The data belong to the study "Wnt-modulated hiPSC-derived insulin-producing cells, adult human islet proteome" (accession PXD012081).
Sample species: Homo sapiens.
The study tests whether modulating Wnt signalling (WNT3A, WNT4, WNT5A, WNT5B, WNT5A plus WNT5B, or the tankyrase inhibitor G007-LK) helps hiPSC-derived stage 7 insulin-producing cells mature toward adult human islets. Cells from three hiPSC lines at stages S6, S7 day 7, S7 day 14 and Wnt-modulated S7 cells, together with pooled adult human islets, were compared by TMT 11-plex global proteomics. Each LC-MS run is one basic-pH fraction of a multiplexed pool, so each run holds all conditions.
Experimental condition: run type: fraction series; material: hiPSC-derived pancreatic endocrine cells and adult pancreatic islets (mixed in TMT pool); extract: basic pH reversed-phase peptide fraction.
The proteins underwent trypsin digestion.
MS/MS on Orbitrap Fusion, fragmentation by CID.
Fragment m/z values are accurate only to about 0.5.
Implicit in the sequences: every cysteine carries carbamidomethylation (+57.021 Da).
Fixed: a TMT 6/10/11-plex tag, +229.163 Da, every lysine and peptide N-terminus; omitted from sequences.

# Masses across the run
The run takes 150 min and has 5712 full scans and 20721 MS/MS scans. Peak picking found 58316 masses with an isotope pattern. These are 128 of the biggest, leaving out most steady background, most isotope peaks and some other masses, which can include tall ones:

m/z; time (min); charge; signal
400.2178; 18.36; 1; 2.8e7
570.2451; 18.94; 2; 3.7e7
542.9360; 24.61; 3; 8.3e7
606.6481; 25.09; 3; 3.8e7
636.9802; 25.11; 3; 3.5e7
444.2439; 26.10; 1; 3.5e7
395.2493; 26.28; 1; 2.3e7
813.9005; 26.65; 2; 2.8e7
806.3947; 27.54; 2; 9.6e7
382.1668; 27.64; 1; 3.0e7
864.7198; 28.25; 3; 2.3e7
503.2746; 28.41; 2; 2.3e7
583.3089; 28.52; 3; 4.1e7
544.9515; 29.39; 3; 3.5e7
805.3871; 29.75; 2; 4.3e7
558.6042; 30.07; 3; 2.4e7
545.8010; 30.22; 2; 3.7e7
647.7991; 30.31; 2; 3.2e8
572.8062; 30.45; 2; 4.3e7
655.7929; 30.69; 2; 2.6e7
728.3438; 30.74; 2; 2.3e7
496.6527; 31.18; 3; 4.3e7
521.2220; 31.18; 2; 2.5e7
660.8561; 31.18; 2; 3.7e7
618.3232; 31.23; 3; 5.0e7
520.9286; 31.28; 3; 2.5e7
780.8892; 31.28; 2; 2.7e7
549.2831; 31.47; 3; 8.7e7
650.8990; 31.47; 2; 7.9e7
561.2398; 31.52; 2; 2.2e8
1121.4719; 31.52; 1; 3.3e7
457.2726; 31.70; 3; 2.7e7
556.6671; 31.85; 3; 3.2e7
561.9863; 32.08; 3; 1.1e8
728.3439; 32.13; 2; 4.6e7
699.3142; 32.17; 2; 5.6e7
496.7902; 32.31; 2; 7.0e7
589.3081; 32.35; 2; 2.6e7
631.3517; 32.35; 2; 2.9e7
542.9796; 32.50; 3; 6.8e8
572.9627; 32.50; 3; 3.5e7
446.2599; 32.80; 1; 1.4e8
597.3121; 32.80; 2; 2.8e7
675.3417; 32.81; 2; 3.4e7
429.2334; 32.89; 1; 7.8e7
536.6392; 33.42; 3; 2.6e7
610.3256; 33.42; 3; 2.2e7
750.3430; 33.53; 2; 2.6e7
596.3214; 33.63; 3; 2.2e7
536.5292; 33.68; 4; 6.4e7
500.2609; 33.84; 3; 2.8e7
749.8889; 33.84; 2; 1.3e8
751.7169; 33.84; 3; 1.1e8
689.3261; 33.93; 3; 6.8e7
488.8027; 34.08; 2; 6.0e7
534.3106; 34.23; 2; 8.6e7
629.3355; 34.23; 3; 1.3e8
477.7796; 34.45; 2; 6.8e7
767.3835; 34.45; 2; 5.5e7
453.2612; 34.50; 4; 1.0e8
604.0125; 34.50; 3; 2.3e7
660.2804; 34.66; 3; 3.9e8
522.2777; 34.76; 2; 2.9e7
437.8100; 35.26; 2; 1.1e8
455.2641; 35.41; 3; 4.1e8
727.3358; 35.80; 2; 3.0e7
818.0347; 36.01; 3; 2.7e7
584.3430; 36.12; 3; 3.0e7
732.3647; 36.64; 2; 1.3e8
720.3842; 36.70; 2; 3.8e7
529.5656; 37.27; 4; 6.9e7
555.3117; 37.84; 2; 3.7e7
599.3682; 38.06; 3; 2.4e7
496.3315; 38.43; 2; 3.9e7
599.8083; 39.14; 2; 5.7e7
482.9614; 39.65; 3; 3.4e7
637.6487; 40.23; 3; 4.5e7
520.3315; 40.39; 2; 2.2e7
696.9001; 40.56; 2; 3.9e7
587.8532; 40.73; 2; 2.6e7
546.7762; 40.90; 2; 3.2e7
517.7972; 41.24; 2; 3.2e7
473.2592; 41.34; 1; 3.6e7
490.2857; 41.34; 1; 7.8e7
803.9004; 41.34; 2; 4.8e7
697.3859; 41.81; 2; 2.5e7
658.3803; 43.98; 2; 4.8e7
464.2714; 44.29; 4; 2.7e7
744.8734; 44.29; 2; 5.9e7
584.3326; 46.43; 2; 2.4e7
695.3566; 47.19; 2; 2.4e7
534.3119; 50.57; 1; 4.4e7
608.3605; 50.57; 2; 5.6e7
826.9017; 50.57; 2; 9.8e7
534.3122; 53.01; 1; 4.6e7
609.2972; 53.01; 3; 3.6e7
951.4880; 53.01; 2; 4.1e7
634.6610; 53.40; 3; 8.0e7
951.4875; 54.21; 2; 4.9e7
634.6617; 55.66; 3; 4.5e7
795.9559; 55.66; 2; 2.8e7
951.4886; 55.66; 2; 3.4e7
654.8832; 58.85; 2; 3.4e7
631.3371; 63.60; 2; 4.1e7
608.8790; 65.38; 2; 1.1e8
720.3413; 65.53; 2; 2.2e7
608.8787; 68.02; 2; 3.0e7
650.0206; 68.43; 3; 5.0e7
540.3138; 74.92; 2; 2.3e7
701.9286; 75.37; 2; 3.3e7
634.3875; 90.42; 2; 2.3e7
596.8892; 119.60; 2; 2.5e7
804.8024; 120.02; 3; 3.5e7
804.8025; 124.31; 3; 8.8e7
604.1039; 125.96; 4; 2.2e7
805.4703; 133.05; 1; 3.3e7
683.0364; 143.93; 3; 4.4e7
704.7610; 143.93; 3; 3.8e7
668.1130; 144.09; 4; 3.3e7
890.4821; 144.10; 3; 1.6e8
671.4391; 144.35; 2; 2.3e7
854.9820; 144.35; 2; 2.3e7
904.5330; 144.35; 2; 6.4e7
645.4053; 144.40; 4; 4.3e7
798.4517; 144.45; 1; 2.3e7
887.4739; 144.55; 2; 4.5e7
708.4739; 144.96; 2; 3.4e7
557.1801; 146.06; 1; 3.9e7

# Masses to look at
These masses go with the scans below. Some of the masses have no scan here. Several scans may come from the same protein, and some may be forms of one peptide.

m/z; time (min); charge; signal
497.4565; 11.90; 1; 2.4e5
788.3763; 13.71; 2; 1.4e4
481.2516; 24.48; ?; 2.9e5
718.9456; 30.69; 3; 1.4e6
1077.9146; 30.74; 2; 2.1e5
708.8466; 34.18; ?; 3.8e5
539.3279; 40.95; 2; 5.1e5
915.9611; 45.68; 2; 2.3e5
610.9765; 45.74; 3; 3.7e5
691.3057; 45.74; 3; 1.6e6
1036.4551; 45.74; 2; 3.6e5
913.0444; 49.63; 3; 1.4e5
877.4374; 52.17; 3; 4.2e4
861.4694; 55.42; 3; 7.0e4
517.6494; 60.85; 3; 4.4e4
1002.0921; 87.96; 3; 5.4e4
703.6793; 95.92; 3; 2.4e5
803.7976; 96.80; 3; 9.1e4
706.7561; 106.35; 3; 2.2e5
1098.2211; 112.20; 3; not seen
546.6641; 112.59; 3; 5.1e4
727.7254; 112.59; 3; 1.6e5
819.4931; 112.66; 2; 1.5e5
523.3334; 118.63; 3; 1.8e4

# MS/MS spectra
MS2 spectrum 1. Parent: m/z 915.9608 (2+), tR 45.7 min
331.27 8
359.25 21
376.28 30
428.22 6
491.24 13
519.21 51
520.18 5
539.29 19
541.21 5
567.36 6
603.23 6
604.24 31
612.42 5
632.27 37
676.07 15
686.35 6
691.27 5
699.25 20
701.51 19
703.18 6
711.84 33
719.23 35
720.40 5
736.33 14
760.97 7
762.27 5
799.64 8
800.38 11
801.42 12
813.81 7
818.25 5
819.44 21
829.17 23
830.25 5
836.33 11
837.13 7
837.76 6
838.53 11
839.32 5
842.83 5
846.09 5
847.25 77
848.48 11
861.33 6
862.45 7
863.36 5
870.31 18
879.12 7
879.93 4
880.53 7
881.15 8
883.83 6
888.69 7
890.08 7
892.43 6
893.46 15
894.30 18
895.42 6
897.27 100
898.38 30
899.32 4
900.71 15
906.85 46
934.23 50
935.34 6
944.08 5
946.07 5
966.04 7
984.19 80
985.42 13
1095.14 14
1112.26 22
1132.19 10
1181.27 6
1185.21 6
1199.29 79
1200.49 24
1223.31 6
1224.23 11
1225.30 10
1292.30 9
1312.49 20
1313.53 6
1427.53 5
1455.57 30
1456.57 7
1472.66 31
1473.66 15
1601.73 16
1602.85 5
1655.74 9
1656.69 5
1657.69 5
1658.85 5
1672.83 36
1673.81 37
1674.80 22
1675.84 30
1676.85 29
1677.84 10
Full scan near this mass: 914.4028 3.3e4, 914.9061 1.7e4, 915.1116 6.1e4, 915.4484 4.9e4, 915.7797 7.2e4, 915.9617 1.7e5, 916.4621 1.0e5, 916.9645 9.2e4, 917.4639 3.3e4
Interpretation: ECISQSPTCYK
Reliability: firm
From: NBAS subunit of NRZ tethering complex (NBAS, A2RRP1)
What each peak is: 331.27 -> a1 | 359.25 -> b1 or y1-NH3 | 376.28 -> y1 | 491.24 -> a2 | 519.21 -> b2 | 520.18 -> b2 13C | 539.29 -> y2 | 604.24 -> a3 | 632.27 -> b3 | 691.27 -> a4 | 699.25 -> y3 | 719.23 -> b4 | 720.40 -> b4 13C | 800.38 -> y4 | 829.17 -> b5-H2O | 847.25 -> b5 | 897.27 -> y5 | 898.38 -> y5 13C | 906.85 -> precursor-H2O++ | 934.23 -> b6 | 935.34 -> b6 13C | 984.19 -> y6 | 1112.26 -> y7 | 1132.19 -> b8 | 1199.29 -> y8 | 1200.49 -> y8 13C | 1292.30 -> b9 | 1312.49 -> y9 | 1313.53 -> y9 13C | 1427.53 -> a10 | 1455.57 -> b10 | 1456.57 -> b10 13C | 1472.66 -> y10 | 1473.66 -> y10 13C

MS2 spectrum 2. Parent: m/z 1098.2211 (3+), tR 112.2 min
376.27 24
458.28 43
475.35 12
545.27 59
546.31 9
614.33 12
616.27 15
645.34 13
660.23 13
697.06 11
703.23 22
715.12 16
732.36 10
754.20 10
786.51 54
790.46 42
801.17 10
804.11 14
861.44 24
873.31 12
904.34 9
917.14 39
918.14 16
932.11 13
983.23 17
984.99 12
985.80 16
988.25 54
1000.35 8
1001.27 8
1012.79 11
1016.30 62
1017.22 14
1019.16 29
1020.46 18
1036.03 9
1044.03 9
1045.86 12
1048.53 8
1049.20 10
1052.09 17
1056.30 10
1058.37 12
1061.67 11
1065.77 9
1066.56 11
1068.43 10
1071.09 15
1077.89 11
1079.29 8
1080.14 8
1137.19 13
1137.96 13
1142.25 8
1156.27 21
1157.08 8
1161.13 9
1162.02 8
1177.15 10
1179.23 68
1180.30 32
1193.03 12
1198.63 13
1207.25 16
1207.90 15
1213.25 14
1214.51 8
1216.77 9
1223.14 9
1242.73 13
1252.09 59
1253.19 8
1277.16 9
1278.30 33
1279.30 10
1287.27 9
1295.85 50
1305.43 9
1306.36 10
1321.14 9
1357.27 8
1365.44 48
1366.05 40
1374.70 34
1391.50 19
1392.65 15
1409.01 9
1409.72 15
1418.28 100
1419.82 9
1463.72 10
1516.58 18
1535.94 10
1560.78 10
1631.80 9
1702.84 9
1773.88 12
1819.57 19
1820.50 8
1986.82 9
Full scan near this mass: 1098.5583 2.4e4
Interpretation: TSPVTASDPAGPSYAAATLQASSAASSASPVSR
Reliability: firm
From: DNA repair protein XRCC1 (XRCC1, P18887)
What each peak is: 458.28 -> y4 | 545.27 -> y5 | 546.31 -> y5 13C | 614.33 -> b4 | 616.27 -> y6 | 703.23 -> y7 | 786.51 -> b6 | 790.46 -> y8 | 861.44 -> y9 | 873.31 -> b7 | 988.25 -> b8 | 1058.37 -> b20++ | 1216.77 -> b24++ | 1252.09 -> b25++ | 1295.85 -> b26++ | 1305.43 -> y14 | 1374.70 -> b28++ | 1418.28 -> b29++ | 1560.78 -> b14 | 1631.80 -> b15 | 1702.84 -> b16 | 1773.88 -> b17

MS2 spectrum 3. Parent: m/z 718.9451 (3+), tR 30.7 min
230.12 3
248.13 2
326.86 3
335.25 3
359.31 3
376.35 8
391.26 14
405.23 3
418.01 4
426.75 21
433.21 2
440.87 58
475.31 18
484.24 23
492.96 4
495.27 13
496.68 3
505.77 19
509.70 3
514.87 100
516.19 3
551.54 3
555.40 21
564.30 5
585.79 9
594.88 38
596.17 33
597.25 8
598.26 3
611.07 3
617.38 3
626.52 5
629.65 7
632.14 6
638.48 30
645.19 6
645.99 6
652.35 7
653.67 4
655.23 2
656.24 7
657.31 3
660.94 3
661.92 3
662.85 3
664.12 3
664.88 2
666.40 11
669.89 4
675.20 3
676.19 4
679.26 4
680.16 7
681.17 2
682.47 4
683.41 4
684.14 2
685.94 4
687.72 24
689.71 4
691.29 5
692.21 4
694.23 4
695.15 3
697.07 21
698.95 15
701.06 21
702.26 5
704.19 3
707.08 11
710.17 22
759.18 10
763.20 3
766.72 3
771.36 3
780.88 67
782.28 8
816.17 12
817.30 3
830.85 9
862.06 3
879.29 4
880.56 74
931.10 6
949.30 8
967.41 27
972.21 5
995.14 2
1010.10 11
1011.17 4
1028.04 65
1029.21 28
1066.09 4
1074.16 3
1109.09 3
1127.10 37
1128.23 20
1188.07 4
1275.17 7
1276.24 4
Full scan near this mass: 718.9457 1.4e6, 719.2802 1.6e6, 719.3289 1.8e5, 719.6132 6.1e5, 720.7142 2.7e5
Interpretation: CDM[Oxidation]EVSCPDGYTCCR
Reliability: firm
From: Progranulin (GRN, P28799)
What each peak is: 391.26 -> b4++ | 440.87 -> b5++ | 484.24 -> b6++ | 495.27 -> y3 | 505.77 -> y8-H2O++ | 514.87 -> y8++ | 555.40 -> b7-H2O++ | 585.79 -> y9-H2O++ | 594.88 -> y9++ | 596.17 -> y4 | 597.25 -> y4 13C | 638.48 -> y10++ | 687.72 -> y11++ | 698.95 -> b10++ | 759.18 -> y5 | 763.20 -> b4-H2O | 816.17 -> y6 | 817.30 -> y6 13C | 830.85 -> b12++ | 880.56 -> b5 | 931.10 -> y7 | 949.30 -> b6-H2O | 967.41 -> b6 | 1028.04 -> y8 | 1029.21 -> y8 13C | 1127.10 -> b7 | 1128.23 -> b7 13C

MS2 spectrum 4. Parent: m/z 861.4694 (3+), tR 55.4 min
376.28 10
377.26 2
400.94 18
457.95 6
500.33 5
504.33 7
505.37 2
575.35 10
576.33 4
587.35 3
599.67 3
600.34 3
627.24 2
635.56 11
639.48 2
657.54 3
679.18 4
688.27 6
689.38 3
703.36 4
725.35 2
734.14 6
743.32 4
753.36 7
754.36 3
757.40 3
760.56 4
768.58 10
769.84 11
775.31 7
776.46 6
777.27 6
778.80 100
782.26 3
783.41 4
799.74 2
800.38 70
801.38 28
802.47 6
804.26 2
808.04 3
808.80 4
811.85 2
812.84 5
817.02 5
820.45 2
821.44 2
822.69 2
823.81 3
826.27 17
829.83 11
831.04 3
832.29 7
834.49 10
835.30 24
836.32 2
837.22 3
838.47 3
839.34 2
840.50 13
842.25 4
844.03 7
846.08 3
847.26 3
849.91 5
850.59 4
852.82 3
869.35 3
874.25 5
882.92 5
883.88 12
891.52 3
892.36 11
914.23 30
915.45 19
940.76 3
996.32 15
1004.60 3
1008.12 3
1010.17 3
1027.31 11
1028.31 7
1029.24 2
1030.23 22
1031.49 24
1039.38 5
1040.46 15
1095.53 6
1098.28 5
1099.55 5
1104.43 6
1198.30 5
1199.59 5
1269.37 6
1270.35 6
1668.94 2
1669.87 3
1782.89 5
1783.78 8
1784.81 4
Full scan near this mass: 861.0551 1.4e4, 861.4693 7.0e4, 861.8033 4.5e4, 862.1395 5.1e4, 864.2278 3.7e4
Interpretation: QAASTSGPTPAASQALNPQAQK
Reliability: firm
From: CREB-binding protein (CREBBP, Q92793)
What each peak is: 376.28 -> y1 | 377.26 -> y1 13C | 400.94 -> y5++ or a2 | 500.33 -> b3 | 504.33 -> y2 | 505.37 -> y2 13C | 575.35 -> y3 | 576.33 -> y3 13C | 587.35 -> b4 | 635.56 -> b12++ | 688.27 -> b5 | 689.38 -> b5 13C | 703.36 -> y4 | 769.84 -> b15-H2O++ or b15-NH3++ | 775.31 -> b6 | 778.80 -> b15++ | 800.38 -> y5 | 801.38 -> y5 13C | 826.27 -> b16-H2O++ or b16-NH3++ | 832.29 -> b7 | 835.30 -> b16++ | 892.36 -> b17++ | 914.23 -> y6 | 1027.31 -> y7 | 1028.31 -> y7 13C | 1030.23 -> b9 | 1031.49 -> b20-H2O++ or b20-NH3++ | 1040.46 -> b20++ | 1668.94 -> b16 | 1669.87 -> b16 13C | 1782.89 -> b17

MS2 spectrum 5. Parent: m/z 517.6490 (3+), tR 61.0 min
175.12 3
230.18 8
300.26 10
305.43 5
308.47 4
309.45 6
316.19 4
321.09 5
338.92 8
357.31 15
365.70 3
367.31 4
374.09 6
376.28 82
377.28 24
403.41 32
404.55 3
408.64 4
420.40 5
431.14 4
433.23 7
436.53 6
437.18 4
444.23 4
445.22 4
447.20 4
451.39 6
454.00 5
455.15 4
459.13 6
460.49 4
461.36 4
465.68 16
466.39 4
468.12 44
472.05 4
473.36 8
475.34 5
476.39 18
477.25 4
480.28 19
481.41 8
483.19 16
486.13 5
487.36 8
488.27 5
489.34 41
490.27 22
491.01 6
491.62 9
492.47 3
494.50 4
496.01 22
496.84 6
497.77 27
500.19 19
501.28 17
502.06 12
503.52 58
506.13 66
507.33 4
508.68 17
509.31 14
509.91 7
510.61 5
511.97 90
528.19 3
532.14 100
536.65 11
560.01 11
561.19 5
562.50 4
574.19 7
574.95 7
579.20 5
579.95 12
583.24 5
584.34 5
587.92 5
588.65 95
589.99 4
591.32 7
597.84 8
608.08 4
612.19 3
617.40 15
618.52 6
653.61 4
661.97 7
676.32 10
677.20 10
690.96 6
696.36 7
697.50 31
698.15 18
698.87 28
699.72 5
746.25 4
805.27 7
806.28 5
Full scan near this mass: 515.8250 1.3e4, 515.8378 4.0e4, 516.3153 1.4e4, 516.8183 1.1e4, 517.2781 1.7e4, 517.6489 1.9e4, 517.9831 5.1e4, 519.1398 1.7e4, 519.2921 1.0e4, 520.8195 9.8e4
Interpretation: HLPVEEQLK
Reliability: firm
From: Peregrin (BRPF1, P55201)
What each peak is: 338.92 -> b4++ | 367.31 -> b1 | 376.28 -> y1 | 377.28 -> y1 13C | 403.41 -> b5++ | 468.12 -> b6++ | 480.28 -> b2 | 481.41 -> b2 13C | 489.34 -> y2 | 511.97 -> precursor-H2O+++ | 532.14 -> b7++ | 536.65 -> y7++ | 588.65 -> b8++ | 617.40 -> y3 | 618.52 -> y3 13C | 676.32 -> b4

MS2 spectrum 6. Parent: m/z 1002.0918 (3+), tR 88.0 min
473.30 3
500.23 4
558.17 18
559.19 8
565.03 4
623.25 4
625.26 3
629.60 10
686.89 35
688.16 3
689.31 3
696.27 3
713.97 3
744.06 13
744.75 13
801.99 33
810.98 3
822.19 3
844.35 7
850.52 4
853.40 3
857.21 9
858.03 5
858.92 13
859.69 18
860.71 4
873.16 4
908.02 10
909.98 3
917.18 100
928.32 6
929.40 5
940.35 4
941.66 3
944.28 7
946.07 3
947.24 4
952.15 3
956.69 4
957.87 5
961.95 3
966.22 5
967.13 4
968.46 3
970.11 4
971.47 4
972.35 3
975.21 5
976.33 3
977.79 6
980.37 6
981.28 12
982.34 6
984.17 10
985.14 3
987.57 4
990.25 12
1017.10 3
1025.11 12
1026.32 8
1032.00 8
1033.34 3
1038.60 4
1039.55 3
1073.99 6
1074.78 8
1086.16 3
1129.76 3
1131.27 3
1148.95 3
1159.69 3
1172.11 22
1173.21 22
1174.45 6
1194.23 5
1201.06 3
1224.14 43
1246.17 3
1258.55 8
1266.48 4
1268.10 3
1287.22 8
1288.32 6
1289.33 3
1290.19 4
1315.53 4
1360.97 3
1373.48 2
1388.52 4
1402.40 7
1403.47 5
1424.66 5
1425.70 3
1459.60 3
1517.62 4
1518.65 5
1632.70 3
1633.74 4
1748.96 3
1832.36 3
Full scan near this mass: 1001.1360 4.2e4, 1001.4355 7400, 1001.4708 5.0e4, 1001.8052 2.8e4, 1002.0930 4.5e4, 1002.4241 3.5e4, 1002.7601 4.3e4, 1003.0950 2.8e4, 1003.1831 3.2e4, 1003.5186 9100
Interpretation: SYSRFEEEDDDDDFPAPSDGYYR
Reliability: firm
From: Synaptic vesicle glycoprotein 2A (SV2A, Q7L0J3)
What each peak is: 558.17 -> y4 | 559.19 -> y4 13C | 629.60 -> b8++ | 686.89 -> b9++ | 744.75 -> b10++ | 801.99 -> b11++ | 857.21 -> y7 | 858.03 -> y7 13C | 859.69 -> b12++ | 908.02 -> b13-H2O++ or b13-NH3++ | 917.18 -> b13++ | 928.32 -> y8 | 981.28 -> b6-H2O or b14-H2O++ | 990.25 -> b14++ | 1025.11 -> y9 | 1074.78 -> b16++ | 1172.11 -> y10 | 1224.14 -> b19++ | 1287.22 -> y11 | 1288.32 -> y11 13C | 1402.40 -> y12 | 1403.47 -> y12 13C | 1832.36 -> b13

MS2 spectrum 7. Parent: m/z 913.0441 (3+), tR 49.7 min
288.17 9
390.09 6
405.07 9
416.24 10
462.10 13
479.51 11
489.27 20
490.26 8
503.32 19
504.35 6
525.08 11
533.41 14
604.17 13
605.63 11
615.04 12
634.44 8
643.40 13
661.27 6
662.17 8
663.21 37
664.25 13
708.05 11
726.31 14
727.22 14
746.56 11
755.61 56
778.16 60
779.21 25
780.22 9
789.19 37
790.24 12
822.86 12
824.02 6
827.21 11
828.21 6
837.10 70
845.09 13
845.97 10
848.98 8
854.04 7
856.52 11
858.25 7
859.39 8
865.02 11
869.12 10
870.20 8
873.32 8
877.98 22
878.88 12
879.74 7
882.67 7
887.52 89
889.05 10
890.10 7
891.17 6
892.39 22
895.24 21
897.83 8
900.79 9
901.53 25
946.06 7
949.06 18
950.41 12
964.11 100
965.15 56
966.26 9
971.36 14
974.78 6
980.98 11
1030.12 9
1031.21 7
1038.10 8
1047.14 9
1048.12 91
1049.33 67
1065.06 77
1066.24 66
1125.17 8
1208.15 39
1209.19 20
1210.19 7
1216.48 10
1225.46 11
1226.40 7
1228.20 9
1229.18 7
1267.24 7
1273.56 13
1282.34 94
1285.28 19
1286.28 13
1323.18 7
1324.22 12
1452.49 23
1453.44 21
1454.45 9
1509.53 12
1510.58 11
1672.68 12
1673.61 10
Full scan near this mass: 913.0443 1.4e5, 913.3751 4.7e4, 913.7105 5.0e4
Interpretation: CVN[Deamidated]GQCVCDEGYTGEDCSQLR
Reliability: firm
From: Tenascin (TNC, P24821)
What each peak is: 288.17 -> y2 | 390.09 -> b1 | 416.24 -> y3 | 489.27 -> b2 | 490.26 -> b2 13C | 503.32 -> y4 | 504.35 -> y4 13C | 604.17 -> b3 | 615.04 -> y10++ | 643.40 -> y11++ | 661.27 -> b4 | 663.21 -> y5 | 664.25 -> y5 13C | 708.05 -> y12++ | 755.61 -> b11++ | 778.16 -> y6 | 779.21 -> y6 13C | 789.19 -> b5 | 790.24 -> b5 13C | 837.10 -> b12++ | 845.09 -> y14++ | 887.52 -> b13++ | 895.24 -> y15++ | 949.06 -> b6 | 964.11 -> y8 | 965.15 -> y8 13C | 971.36 -> b15-H2O++ | 974.78 -> y16++ | 1048.12 -> b7 | 1065.06 -> y9 | 1066.24 -> y9 13C | 1125.17 -> y19++ | 1208.15 -> b8 | 1209.19 -> b8 13C | 1216.48 -> b19-H2O++ | 1225.46 -> b19++ | 1228.20 -> y10 | 1229.18 -> y10 13C | 1282.34 -> b20++ | 1285.28 -> y11 | 1286.28 -> y11 13C | 1323.18 -> b9 | 1452.49 -> b10 | 1453.44 -> b10 13C | 1509.53 -> b11 | 1510.58 -> b11 13C | 1672.68 -> b12 | 1673.61 -> b12 13C

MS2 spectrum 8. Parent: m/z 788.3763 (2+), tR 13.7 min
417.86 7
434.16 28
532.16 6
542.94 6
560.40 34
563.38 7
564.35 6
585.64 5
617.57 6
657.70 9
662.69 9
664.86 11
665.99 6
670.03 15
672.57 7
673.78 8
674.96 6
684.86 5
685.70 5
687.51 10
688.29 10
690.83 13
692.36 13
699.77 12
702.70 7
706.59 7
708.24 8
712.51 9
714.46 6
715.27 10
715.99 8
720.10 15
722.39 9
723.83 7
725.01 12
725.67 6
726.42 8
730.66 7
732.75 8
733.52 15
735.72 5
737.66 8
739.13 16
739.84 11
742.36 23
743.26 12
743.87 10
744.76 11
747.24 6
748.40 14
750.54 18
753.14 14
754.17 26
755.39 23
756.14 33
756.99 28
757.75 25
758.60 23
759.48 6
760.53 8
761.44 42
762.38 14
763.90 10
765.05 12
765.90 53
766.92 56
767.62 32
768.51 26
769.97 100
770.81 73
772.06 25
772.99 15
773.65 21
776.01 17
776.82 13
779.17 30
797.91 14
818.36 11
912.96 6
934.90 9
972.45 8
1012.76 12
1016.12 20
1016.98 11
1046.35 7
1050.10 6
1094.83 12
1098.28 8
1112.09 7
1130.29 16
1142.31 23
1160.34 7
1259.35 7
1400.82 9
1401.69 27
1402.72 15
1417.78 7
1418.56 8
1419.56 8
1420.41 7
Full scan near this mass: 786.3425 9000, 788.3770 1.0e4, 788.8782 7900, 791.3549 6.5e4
Interpretation: SENPTGPTEGSDR
Reliability: firm
From: Lysophosphatidic acid receptor 1 (LPAR1, Q92633)
What each peak is: 434.16 -> y4 | 560.40 -> b3 | 563.38 -> y5 | 761.44 -> y7 | 762.38 -> y7 13C | 779.17 -> precursor-H2O++ | 818.36 -> y8 | 1401.69 -> b12 | 1402.72 -> b12 13C

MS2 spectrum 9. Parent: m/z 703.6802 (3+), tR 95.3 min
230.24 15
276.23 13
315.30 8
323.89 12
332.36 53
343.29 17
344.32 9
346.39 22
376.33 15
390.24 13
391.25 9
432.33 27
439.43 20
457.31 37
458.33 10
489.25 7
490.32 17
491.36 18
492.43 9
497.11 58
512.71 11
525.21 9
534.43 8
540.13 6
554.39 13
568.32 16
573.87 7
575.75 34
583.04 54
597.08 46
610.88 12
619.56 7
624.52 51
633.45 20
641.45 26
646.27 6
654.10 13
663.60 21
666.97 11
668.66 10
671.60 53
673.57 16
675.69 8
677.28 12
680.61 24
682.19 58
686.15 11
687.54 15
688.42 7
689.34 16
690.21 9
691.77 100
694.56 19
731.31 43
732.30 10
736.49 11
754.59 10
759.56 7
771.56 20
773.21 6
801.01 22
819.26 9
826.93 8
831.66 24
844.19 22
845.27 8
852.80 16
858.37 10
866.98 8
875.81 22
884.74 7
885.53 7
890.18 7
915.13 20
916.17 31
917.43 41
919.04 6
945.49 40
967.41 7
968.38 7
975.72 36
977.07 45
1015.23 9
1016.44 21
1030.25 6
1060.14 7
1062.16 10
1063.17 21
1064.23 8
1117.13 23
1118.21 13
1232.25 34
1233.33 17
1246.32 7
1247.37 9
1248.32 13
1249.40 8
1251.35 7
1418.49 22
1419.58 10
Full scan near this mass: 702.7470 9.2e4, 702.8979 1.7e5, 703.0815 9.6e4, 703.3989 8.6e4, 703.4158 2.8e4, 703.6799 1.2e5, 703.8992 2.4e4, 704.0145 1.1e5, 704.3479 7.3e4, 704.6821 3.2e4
Interpretation: LNPHWDGDTIYYETR
Reliability: firm
From: Peroxidasin homolog (PXDN, Q92626)
What each peak is: 276.23 -> y2 | 315.30 -> a1 | 343.29 -> b1 | 346.39 -> b4++ | 457.31 -> b2 | 458.33 -> b2 13C | 497.11 -> b6++ | 525.21 -> b7++ | 554.39 -> b3 | 568.32 -> y4 | 573.87 -> b8-H2O++ | 583.04 -> b8++ | 624.52 -> b9-H2O++ | 633.45 -> b9++ | 731.31 -> y5 | 732.30 -> y5 13C | 771.56 -> b11++ | 826.93 -> y13++ | 852.80 -> b12++ | 917.43 -> b13++ | 945.49 -> y7 | 1418.49 -> y11 | 1419.58 -> y11 13C

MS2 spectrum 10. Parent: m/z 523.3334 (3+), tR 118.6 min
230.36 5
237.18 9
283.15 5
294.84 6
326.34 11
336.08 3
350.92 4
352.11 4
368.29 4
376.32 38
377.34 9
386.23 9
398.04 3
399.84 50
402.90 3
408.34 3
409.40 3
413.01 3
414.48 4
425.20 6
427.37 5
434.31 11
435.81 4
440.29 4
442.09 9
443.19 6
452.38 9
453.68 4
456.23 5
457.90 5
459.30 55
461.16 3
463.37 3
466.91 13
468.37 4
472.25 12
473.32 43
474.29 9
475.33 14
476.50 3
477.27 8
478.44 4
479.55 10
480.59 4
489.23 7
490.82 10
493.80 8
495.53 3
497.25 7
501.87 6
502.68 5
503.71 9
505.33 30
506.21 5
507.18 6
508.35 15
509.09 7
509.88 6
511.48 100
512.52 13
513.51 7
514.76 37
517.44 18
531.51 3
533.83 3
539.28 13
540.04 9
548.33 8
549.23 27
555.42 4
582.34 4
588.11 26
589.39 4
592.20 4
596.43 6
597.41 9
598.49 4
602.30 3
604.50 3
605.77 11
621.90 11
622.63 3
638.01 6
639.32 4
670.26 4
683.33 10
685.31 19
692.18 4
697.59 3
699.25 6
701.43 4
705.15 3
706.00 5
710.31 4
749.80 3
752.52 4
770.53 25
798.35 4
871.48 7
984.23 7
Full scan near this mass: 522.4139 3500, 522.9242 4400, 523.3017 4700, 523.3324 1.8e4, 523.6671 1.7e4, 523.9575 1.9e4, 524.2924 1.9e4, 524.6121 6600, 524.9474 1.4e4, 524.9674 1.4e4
Interpretation: LIVQSPIDPK
Reliability: firm
From: Thioredoxin-like protein 4B (TXNL4B, Q9NX01)
What each peak is: 237.18 -> y2++ | 376.32 -> y1 | 377.34 -> y1 13C | 386.23 -> b5++ | 399.84 -> y5++ | 434.31 -> b6++ or y6-H2O++ | 473.32 -> y2 | 474.29 -> y2 13C | 490.82 -> b7++ | 517.44 -> precursor-H2O+++ | 539.28 -> b8-H2O++ | 555.42 -> b3 | 588.11 -> b9-H2O++ or y3 | 683.33 -> b4 or y4-H2O | 701.43 -> y4 | 770.53 -> b5

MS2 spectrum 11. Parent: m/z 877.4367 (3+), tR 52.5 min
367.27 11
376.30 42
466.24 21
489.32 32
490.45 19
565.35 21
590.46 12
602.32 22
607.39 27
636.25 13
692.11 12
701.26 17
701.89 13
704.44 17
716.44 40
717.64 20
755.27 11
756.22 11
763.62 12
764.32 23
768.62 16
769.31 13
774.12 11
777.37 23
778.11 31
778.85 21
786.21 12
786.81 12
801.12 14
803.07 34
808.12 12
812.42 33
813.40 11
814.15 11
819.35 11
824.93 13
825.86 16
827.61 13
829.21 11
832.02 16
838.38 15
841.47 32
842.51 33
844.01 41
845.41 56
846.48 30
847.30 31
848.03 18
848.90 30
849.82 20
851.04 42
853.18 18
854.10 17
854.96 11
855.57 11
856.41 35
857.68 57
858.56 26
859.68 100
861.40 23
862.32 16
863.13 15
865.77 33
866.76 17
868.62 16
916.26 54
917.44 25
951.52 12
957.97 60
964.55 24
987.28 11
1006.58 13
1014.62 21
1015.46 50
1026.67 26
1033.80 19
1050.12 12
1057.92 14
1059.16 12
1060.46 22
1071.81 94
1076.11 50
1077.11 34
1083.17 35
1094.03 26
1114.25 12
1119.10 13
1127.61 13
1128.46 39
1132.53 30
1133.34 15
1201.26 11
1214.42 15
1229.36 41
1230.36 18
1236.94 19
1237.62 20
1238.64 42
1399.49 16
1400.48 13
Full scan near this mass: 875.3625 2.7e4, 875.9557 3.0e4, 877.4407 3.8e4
Interpretation: HVVSCSSQDSTHCAENLLK
Reliability: firm
From: DNA repair protein XRCC1 (XRCC1, P18887)
What each peak is: 367.27 -> b1 | 376.30 -> y1 | 466.24 -> b2 | 489.32 -> y2 | 565.35 -> b3 | 602.32 -> y3 | 701.26 -> y10++ | 716.44 -> y4 | 717.64 -> y4 13C | 778.11 -> b12++ | 812.42 -> b5 | 813.40 -> b5 13C | 845.41 -> y5 | 846.48 -> y5 13C | 857.68 -> b13++ | 916.26 -> y6 | 917.44 -> y6 13C | 957.97 -> b15++ | 1033.80 -> y16++ | 1071.81 -> b17++ | 1083.17 -> y17++ | 1128.46 -> b18++ | 1132.53 -> y18++ | 1229.36 -> b9 | 1230.36 -> b9 13C

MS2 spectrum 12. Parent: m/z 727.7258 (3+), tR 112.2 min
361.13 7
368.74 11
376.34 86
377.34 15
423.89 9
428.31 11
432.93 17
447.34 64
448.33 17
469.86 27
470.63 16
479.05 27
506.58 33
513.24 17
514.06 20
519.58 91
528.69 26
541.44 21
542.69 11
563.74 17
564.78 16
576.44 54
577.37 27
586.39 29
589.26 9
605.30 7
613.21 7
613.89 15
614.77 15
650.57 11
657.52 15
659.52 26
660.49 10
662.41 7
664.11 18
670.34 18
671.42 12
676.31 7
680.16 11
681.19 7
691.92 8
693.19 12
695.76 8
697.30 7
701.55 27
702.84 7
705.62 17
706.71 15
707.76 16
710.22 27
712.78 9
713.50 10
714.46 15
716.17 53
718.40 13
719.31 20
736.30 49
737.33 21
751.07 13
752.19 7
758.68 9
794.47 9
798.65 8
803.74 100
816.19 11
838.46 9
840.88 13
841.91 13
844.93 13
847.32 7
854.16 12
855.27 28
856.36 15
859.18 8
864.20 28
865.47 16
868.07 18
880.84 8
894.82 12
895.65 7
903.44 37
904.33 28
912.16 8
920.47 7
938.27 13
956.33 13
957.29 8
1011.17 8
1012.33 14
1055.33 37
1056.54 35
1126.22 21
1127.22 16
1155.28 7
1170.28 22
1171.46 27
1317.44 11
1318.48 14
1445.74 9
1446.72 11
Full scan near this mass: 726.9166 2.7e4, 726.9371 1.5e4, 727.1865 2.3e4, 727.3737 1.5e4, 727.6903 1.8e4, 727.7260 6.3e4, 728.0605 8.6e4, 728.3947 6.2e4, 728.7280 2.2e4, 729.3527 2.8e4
Interpretation: VVIEGQTVDFQCEAK
Reliability: firm
From: Peroxidasin homolog (PXDN, Q92626)
What each peak is: 368.74 -> y4++ | 376.34 -> y1 | 377.34 -> y1 13C | 428.31 -> b2 or b6++ | 447.34 -> y2 | 448.33 -> y2 13C | 506.58 -> y6++ | 513.24 -> a3 | 541.44 -> b3 | 563.74 -> y7++ | 576.44 -> y3 | 577.37 -> y3 13C | 613.21 -> y8++ | 659.52 -> b10++ | 670.34 -> b4 | 736.30 -> y4 | 737.33 -> y4 13C | 803.74 -> b12++ | 847.32 -> y5-NH3 | 855.27 -> b6 | 856.36 -> b6 13C | 864.20 -> y5 | 868.07 -> b13++ | 903.44 -> b14++ | 956.33 -> b7 | 957.29 -> b7 13C | 1011.17 -> y6 | 1055.33 -> b8 | 1126.22 -> y7 | 1127.22 -> y7 13C | 1317.44 -> b10 | 1445.74 -> b11

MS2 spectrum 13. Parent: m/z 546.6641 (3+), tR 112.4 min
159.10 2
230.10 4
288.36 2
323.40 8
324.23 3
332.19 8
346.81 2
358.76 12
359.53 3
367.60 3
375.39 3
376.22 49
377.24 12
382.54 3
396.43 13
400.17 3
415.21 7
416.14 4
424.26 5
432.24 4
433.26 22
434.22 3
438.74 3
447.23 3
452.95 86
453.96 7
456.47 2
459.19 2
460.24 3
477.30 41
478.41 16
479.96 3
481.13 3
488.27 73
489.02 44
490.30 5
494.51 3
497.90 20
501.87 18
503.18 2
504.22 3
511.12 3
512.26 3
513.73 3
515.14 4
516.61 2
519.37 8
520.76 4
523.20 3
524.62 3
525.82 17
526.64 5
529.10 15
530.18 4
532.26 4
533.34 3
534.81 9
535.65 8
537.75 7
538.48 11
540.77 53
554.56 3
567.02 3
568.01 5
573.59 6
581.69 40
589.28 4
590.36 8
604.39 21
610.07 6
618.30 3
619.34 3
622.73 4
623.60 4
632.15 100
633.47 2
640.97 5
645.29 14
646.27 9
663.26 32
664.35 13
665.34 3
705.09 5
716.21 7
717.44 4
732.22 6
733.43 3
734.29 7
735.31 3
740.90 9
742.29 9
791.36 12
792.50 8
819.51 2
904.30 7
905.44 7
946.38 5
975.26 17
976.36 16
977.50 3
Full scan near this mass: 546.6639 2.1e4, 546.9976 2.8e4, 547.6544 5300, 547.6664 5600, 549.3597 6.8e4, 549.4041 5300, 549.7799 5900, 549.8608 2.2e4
Interpretation: GNPPPVIAWTK
Reliability: firm
From: Peroxidasin homolog (PXDN, Q92626)
What each peak is: 159.10 -> imm. W | 332.19 -> y3++ | 376.22 -> y1 | 377.24 -> y1 13C | 396.43 -> b6++ | 452.95 -> b7++ | 477.30 -> y2 | 478.41 -> y2 13C | 488.27 -> b8++ | 540.77 -> precursor-H2O+++ | 581.69 -> b9++ | 632.15 -> b10++ | 645.29 -> y3-H2O | 663.26 -> y3 | 664.35 -> y3 13C | 734.29 -> y4 | 735.31 -> y4 13C | 791.36 -> b6

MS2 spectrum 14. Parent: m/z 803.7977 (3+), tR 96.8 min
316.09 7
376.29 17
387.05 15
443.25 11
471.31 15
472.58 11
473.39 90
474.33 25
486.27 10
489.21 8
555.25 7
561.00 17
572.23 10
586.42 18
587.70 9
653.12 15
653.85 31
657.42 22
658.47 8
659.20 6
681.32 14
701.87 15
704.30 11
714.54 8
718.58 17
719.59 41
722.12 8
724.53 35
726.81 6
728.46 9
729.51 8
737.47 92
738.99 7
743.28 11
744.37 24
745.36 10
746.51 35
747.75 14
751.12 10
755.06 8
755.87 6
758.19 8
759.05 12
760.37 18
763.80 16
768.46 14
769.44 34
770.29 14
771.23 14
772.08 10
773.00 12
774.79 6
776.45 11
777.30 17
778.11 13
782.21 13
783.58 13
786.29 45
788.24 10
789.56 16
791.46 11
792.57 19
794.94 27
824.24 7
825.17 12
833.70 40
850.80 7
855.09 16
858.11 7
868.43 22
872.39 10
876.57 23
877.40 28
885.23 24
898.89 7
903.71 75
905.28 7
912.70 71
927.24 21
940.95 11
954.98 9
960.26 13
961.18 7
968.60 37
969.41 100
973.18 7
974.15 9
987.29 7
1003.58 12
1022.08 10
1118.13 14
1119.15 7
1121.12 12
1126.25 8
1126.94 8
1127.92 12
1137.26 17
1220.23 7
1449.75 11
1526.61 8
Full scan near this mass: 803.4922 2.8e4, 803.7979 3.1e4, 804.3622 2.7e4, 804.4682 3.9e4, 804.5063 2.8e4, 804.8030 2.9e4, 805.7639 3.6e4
Interpretation: QKYLEANMTQSALPK
Reliability: firm
From: Obg-like ATPase 1 (OLA1, Q9NTK5)
What each peak is: 376.29 -> y1 | 473.39 -> y2 | 474.33 -> y2 13C | 561.00 -> b5++ | 586.42 -> y3 | 653.85 -> b7++ | 657.42 -> y4 | 658.47 -> y4 13C | 744.37 -> y5 | 745.36 -> y5 13C | 769.44 -> b9++ | 833.70 -> b10++ | 872.39 -> y6 | 877.40 -> b11++ | 903.71 -> b12-H2O++ | 912.70 -> b12++ | 969.41 -> b13++

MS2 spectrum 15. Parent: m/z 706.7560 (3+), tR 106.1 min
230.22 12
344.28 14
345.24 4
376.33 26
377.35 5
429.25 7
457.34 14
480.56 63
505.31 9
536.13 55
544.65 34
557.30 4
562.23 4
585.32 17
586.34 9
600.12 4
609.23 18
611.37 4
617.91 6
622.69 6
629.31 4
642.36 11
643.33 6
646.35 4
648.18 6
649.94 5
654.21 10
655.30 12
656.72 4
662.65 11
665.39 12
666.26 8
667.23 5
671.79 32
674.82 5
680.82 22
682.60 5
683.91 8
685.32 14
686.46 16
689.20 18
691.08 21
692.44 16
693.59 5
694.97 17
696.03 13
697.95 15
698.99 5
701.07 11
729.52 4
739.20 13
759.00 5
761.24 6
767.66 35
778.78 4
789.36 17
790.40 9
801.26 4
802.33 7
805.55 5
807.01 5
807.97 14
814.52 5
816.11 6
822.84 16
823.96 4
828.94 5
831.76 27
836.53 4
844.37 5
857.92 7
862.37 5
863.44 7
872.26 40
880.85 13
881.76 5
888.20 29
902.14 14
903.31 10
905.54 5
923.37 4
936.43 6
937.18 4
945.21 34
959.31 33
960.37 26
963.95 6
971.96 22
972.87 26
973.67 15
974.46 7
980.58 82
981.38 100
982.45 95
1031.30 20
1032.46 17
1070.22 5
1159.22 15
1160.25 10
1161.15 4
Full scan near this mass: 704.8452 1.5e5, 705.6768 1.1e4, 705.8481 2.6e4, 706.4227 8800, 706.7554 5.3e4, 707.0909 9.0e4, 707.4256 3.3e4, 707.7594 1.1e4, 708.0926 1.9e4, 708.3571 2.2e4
Interpretation: NLQGFLEQPKEK
Reliability: firm
From: E3 ubiquitin-protein ligase UBR4 (UBR4, Q5T4S7)
What each peak is: 344.28 -> b1 | 376.33 -> y1 | 377.35 -> y1 13C | 429.25 -> a2 | 457.34 -> b2 | 480.56 -> y4++ | 505.31 -> y2 | 544.65 -> y5++ | 557.30 -> a3 | 585.32 -> b3 | 609.23 -> y6++ | 642.36 -> b4 | 643.33 -> b4 13C | 665.39 -> y7++ | 701.07 -> precursor-H2O+++ | 739.20 -> y8++ | 767.66 -> y9++ | 789.36 -> b5 | 790.40 -> b5 13C | 831.76 -> y10++ | 862.37 -> y3 | 872.26 -> b11++ | 888.20 -> y11++ | 959.31 -> y4

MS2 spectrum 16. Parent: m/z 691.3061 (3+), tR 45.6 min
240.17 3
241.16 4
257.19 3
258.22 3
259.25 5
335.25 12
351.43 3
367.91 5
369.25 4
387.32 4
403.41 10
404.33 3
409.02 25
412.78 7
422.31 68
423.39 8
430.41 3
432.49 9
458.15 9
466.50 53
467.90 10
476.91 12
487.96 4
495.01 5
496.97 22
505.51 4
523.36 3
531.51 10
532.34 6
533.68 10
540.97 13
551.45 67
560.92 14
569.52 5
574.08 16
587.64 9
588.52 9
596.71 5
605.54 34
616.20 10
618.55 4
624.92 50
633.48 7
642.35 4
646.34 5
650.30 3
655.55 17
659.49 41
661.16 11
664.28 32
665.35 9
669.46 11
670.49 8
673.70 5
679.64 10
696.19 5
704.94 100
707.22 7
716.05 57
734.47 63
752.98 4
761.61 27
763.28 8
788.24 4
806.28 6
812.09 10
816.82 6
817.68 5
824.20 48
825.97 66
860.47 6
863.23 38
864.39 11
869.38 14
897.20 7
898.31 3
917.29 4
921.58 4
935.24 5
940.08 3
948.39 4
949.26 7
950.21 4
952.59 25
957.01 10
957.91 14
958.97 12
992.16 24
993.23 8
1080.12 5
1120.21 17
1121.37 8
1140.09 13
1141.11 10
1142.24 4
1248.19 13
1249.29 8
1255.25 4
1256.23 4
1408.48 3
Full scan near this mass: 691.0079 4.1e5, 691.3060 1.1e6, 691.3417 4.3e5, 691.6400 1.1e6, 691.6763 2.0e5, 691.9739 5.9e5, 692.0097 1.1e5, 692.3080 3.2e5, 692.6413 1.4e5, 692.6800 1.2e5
Interpretation: NNFEEEQQCLESCR
Reliability: firm
From: Kunitz-type protease inhibitor 1 (SPINT1, O43278)
What each peak is: 335.25 -> y2 | 412.78 -> y6++ | 422.31 -> y3 | 423.39 -> y3 13C | 430.41 -> a2 | 432.49 -> b5++ | 458.15 -> b2 | 467.90 -> y7-H2O++ | 476.91 -> y7++ | 496.97 -> b6++ | 540.97 -> y8++ | 551.45 -> y4 | 560.92 -> b7++ | 605.54 -> y9++ or b3 | 624.92 -> b8++ | 646.34 -> y5-H2O | 664.28 -> y5 | 665.35 -> y5 13C | 704.94 -> b9++ | 734.47 -> b4 or y11++ | 761.61 -> b10++ | 806.28 -> y6-H2O | 824.20 -> y6 | 825.97 -> b11++ | 863.23 -> b5 | 864.39 -> b5 13C | 869.38 -> b12++ | 952.59 -> y7 | 1408.48 -> b9

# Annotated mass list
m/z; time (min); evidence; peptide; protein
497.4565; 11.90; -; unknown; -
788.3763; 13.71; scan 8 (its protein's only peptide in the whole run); SENPTGPTEGSDR; LPAR1 (rests on one peptide)
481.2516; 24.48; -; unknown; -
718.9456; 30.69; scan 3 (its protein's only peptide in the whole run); CDM[Oxidation]EVSCPDGYTCCR; GRN (rests on one peptide)
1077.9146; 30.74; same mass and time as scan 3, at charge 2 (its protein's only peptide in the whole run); CDM[Oxidation]EVSCPDGYTCCR; GRN (rests on one peptide)
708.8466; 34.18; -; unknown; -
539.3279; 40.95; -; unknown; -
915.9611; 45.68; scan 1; ECISQSPTCYK; NBAS
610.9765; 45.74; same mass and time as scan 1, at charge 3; ECISQSPTCYK; NBAS
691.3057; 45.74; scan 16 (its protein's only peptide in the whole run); NNFEEEQQCLESCR; SPINT1 (rests on one peptide)
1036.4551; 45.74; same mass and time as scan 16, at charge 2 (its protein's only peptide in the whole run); NNFEEEQQCLESCR; SPINT1 (rests on one peptide)
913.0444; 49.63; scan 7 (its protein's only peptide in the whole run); CVN[Deamidated]GQCVCDEGYTGEDCSQLR; TNC (rests on one peptide)
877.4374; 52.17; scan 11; HVVSCSSQDSTHCAENLLK; XRCC1
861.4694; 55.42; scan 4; QAASTSGPTPAASQALNPQAQK; CREBBP
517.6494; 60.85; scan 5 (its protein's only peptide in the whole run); HLPVEEQLK; BRPF1 (rests on one peptide)
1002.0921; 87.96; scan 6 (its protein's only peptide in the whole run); SYSRFEEEDDDDDFPAPSDGYYR; SV2A (rests on one peptide)
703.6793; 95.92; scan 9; LNPHWDGDTIYYETR; PXDN
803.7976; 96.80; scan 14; QKYLEANMTQSALPK; OLA1
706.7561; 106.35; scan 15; NLQGFLEQPKEK; UBR4
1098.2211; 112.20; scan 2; TSPVTASDPAGPSYAAATLQASSAASSASPVSR; XRCC1
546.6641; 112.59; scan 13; GNPPPVIAWTK; PXDN
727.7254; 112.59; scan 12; VVIEGQTVDFQCEAK; PXDN
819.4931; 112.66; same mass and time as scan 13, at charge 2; GNPPPVIAWTK; PXDN
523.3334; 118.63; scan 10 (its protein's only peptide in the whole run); LIVQSPIDPK; TXNL4B (rests on one peptide)

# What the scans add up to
- Scans 2 and 11: 2 peptides of DNA repair protein XRCC1 (XRCC1, P18887). These scans cover residues 8-26 and 198-230 of its 633 residues.
- Scans 9, 12 and 13: 3 peptides of Peroxidasin homolog (PXDN, Q92626). These scans cover residues 443-468 and 1005-1019 of its 1479 residues.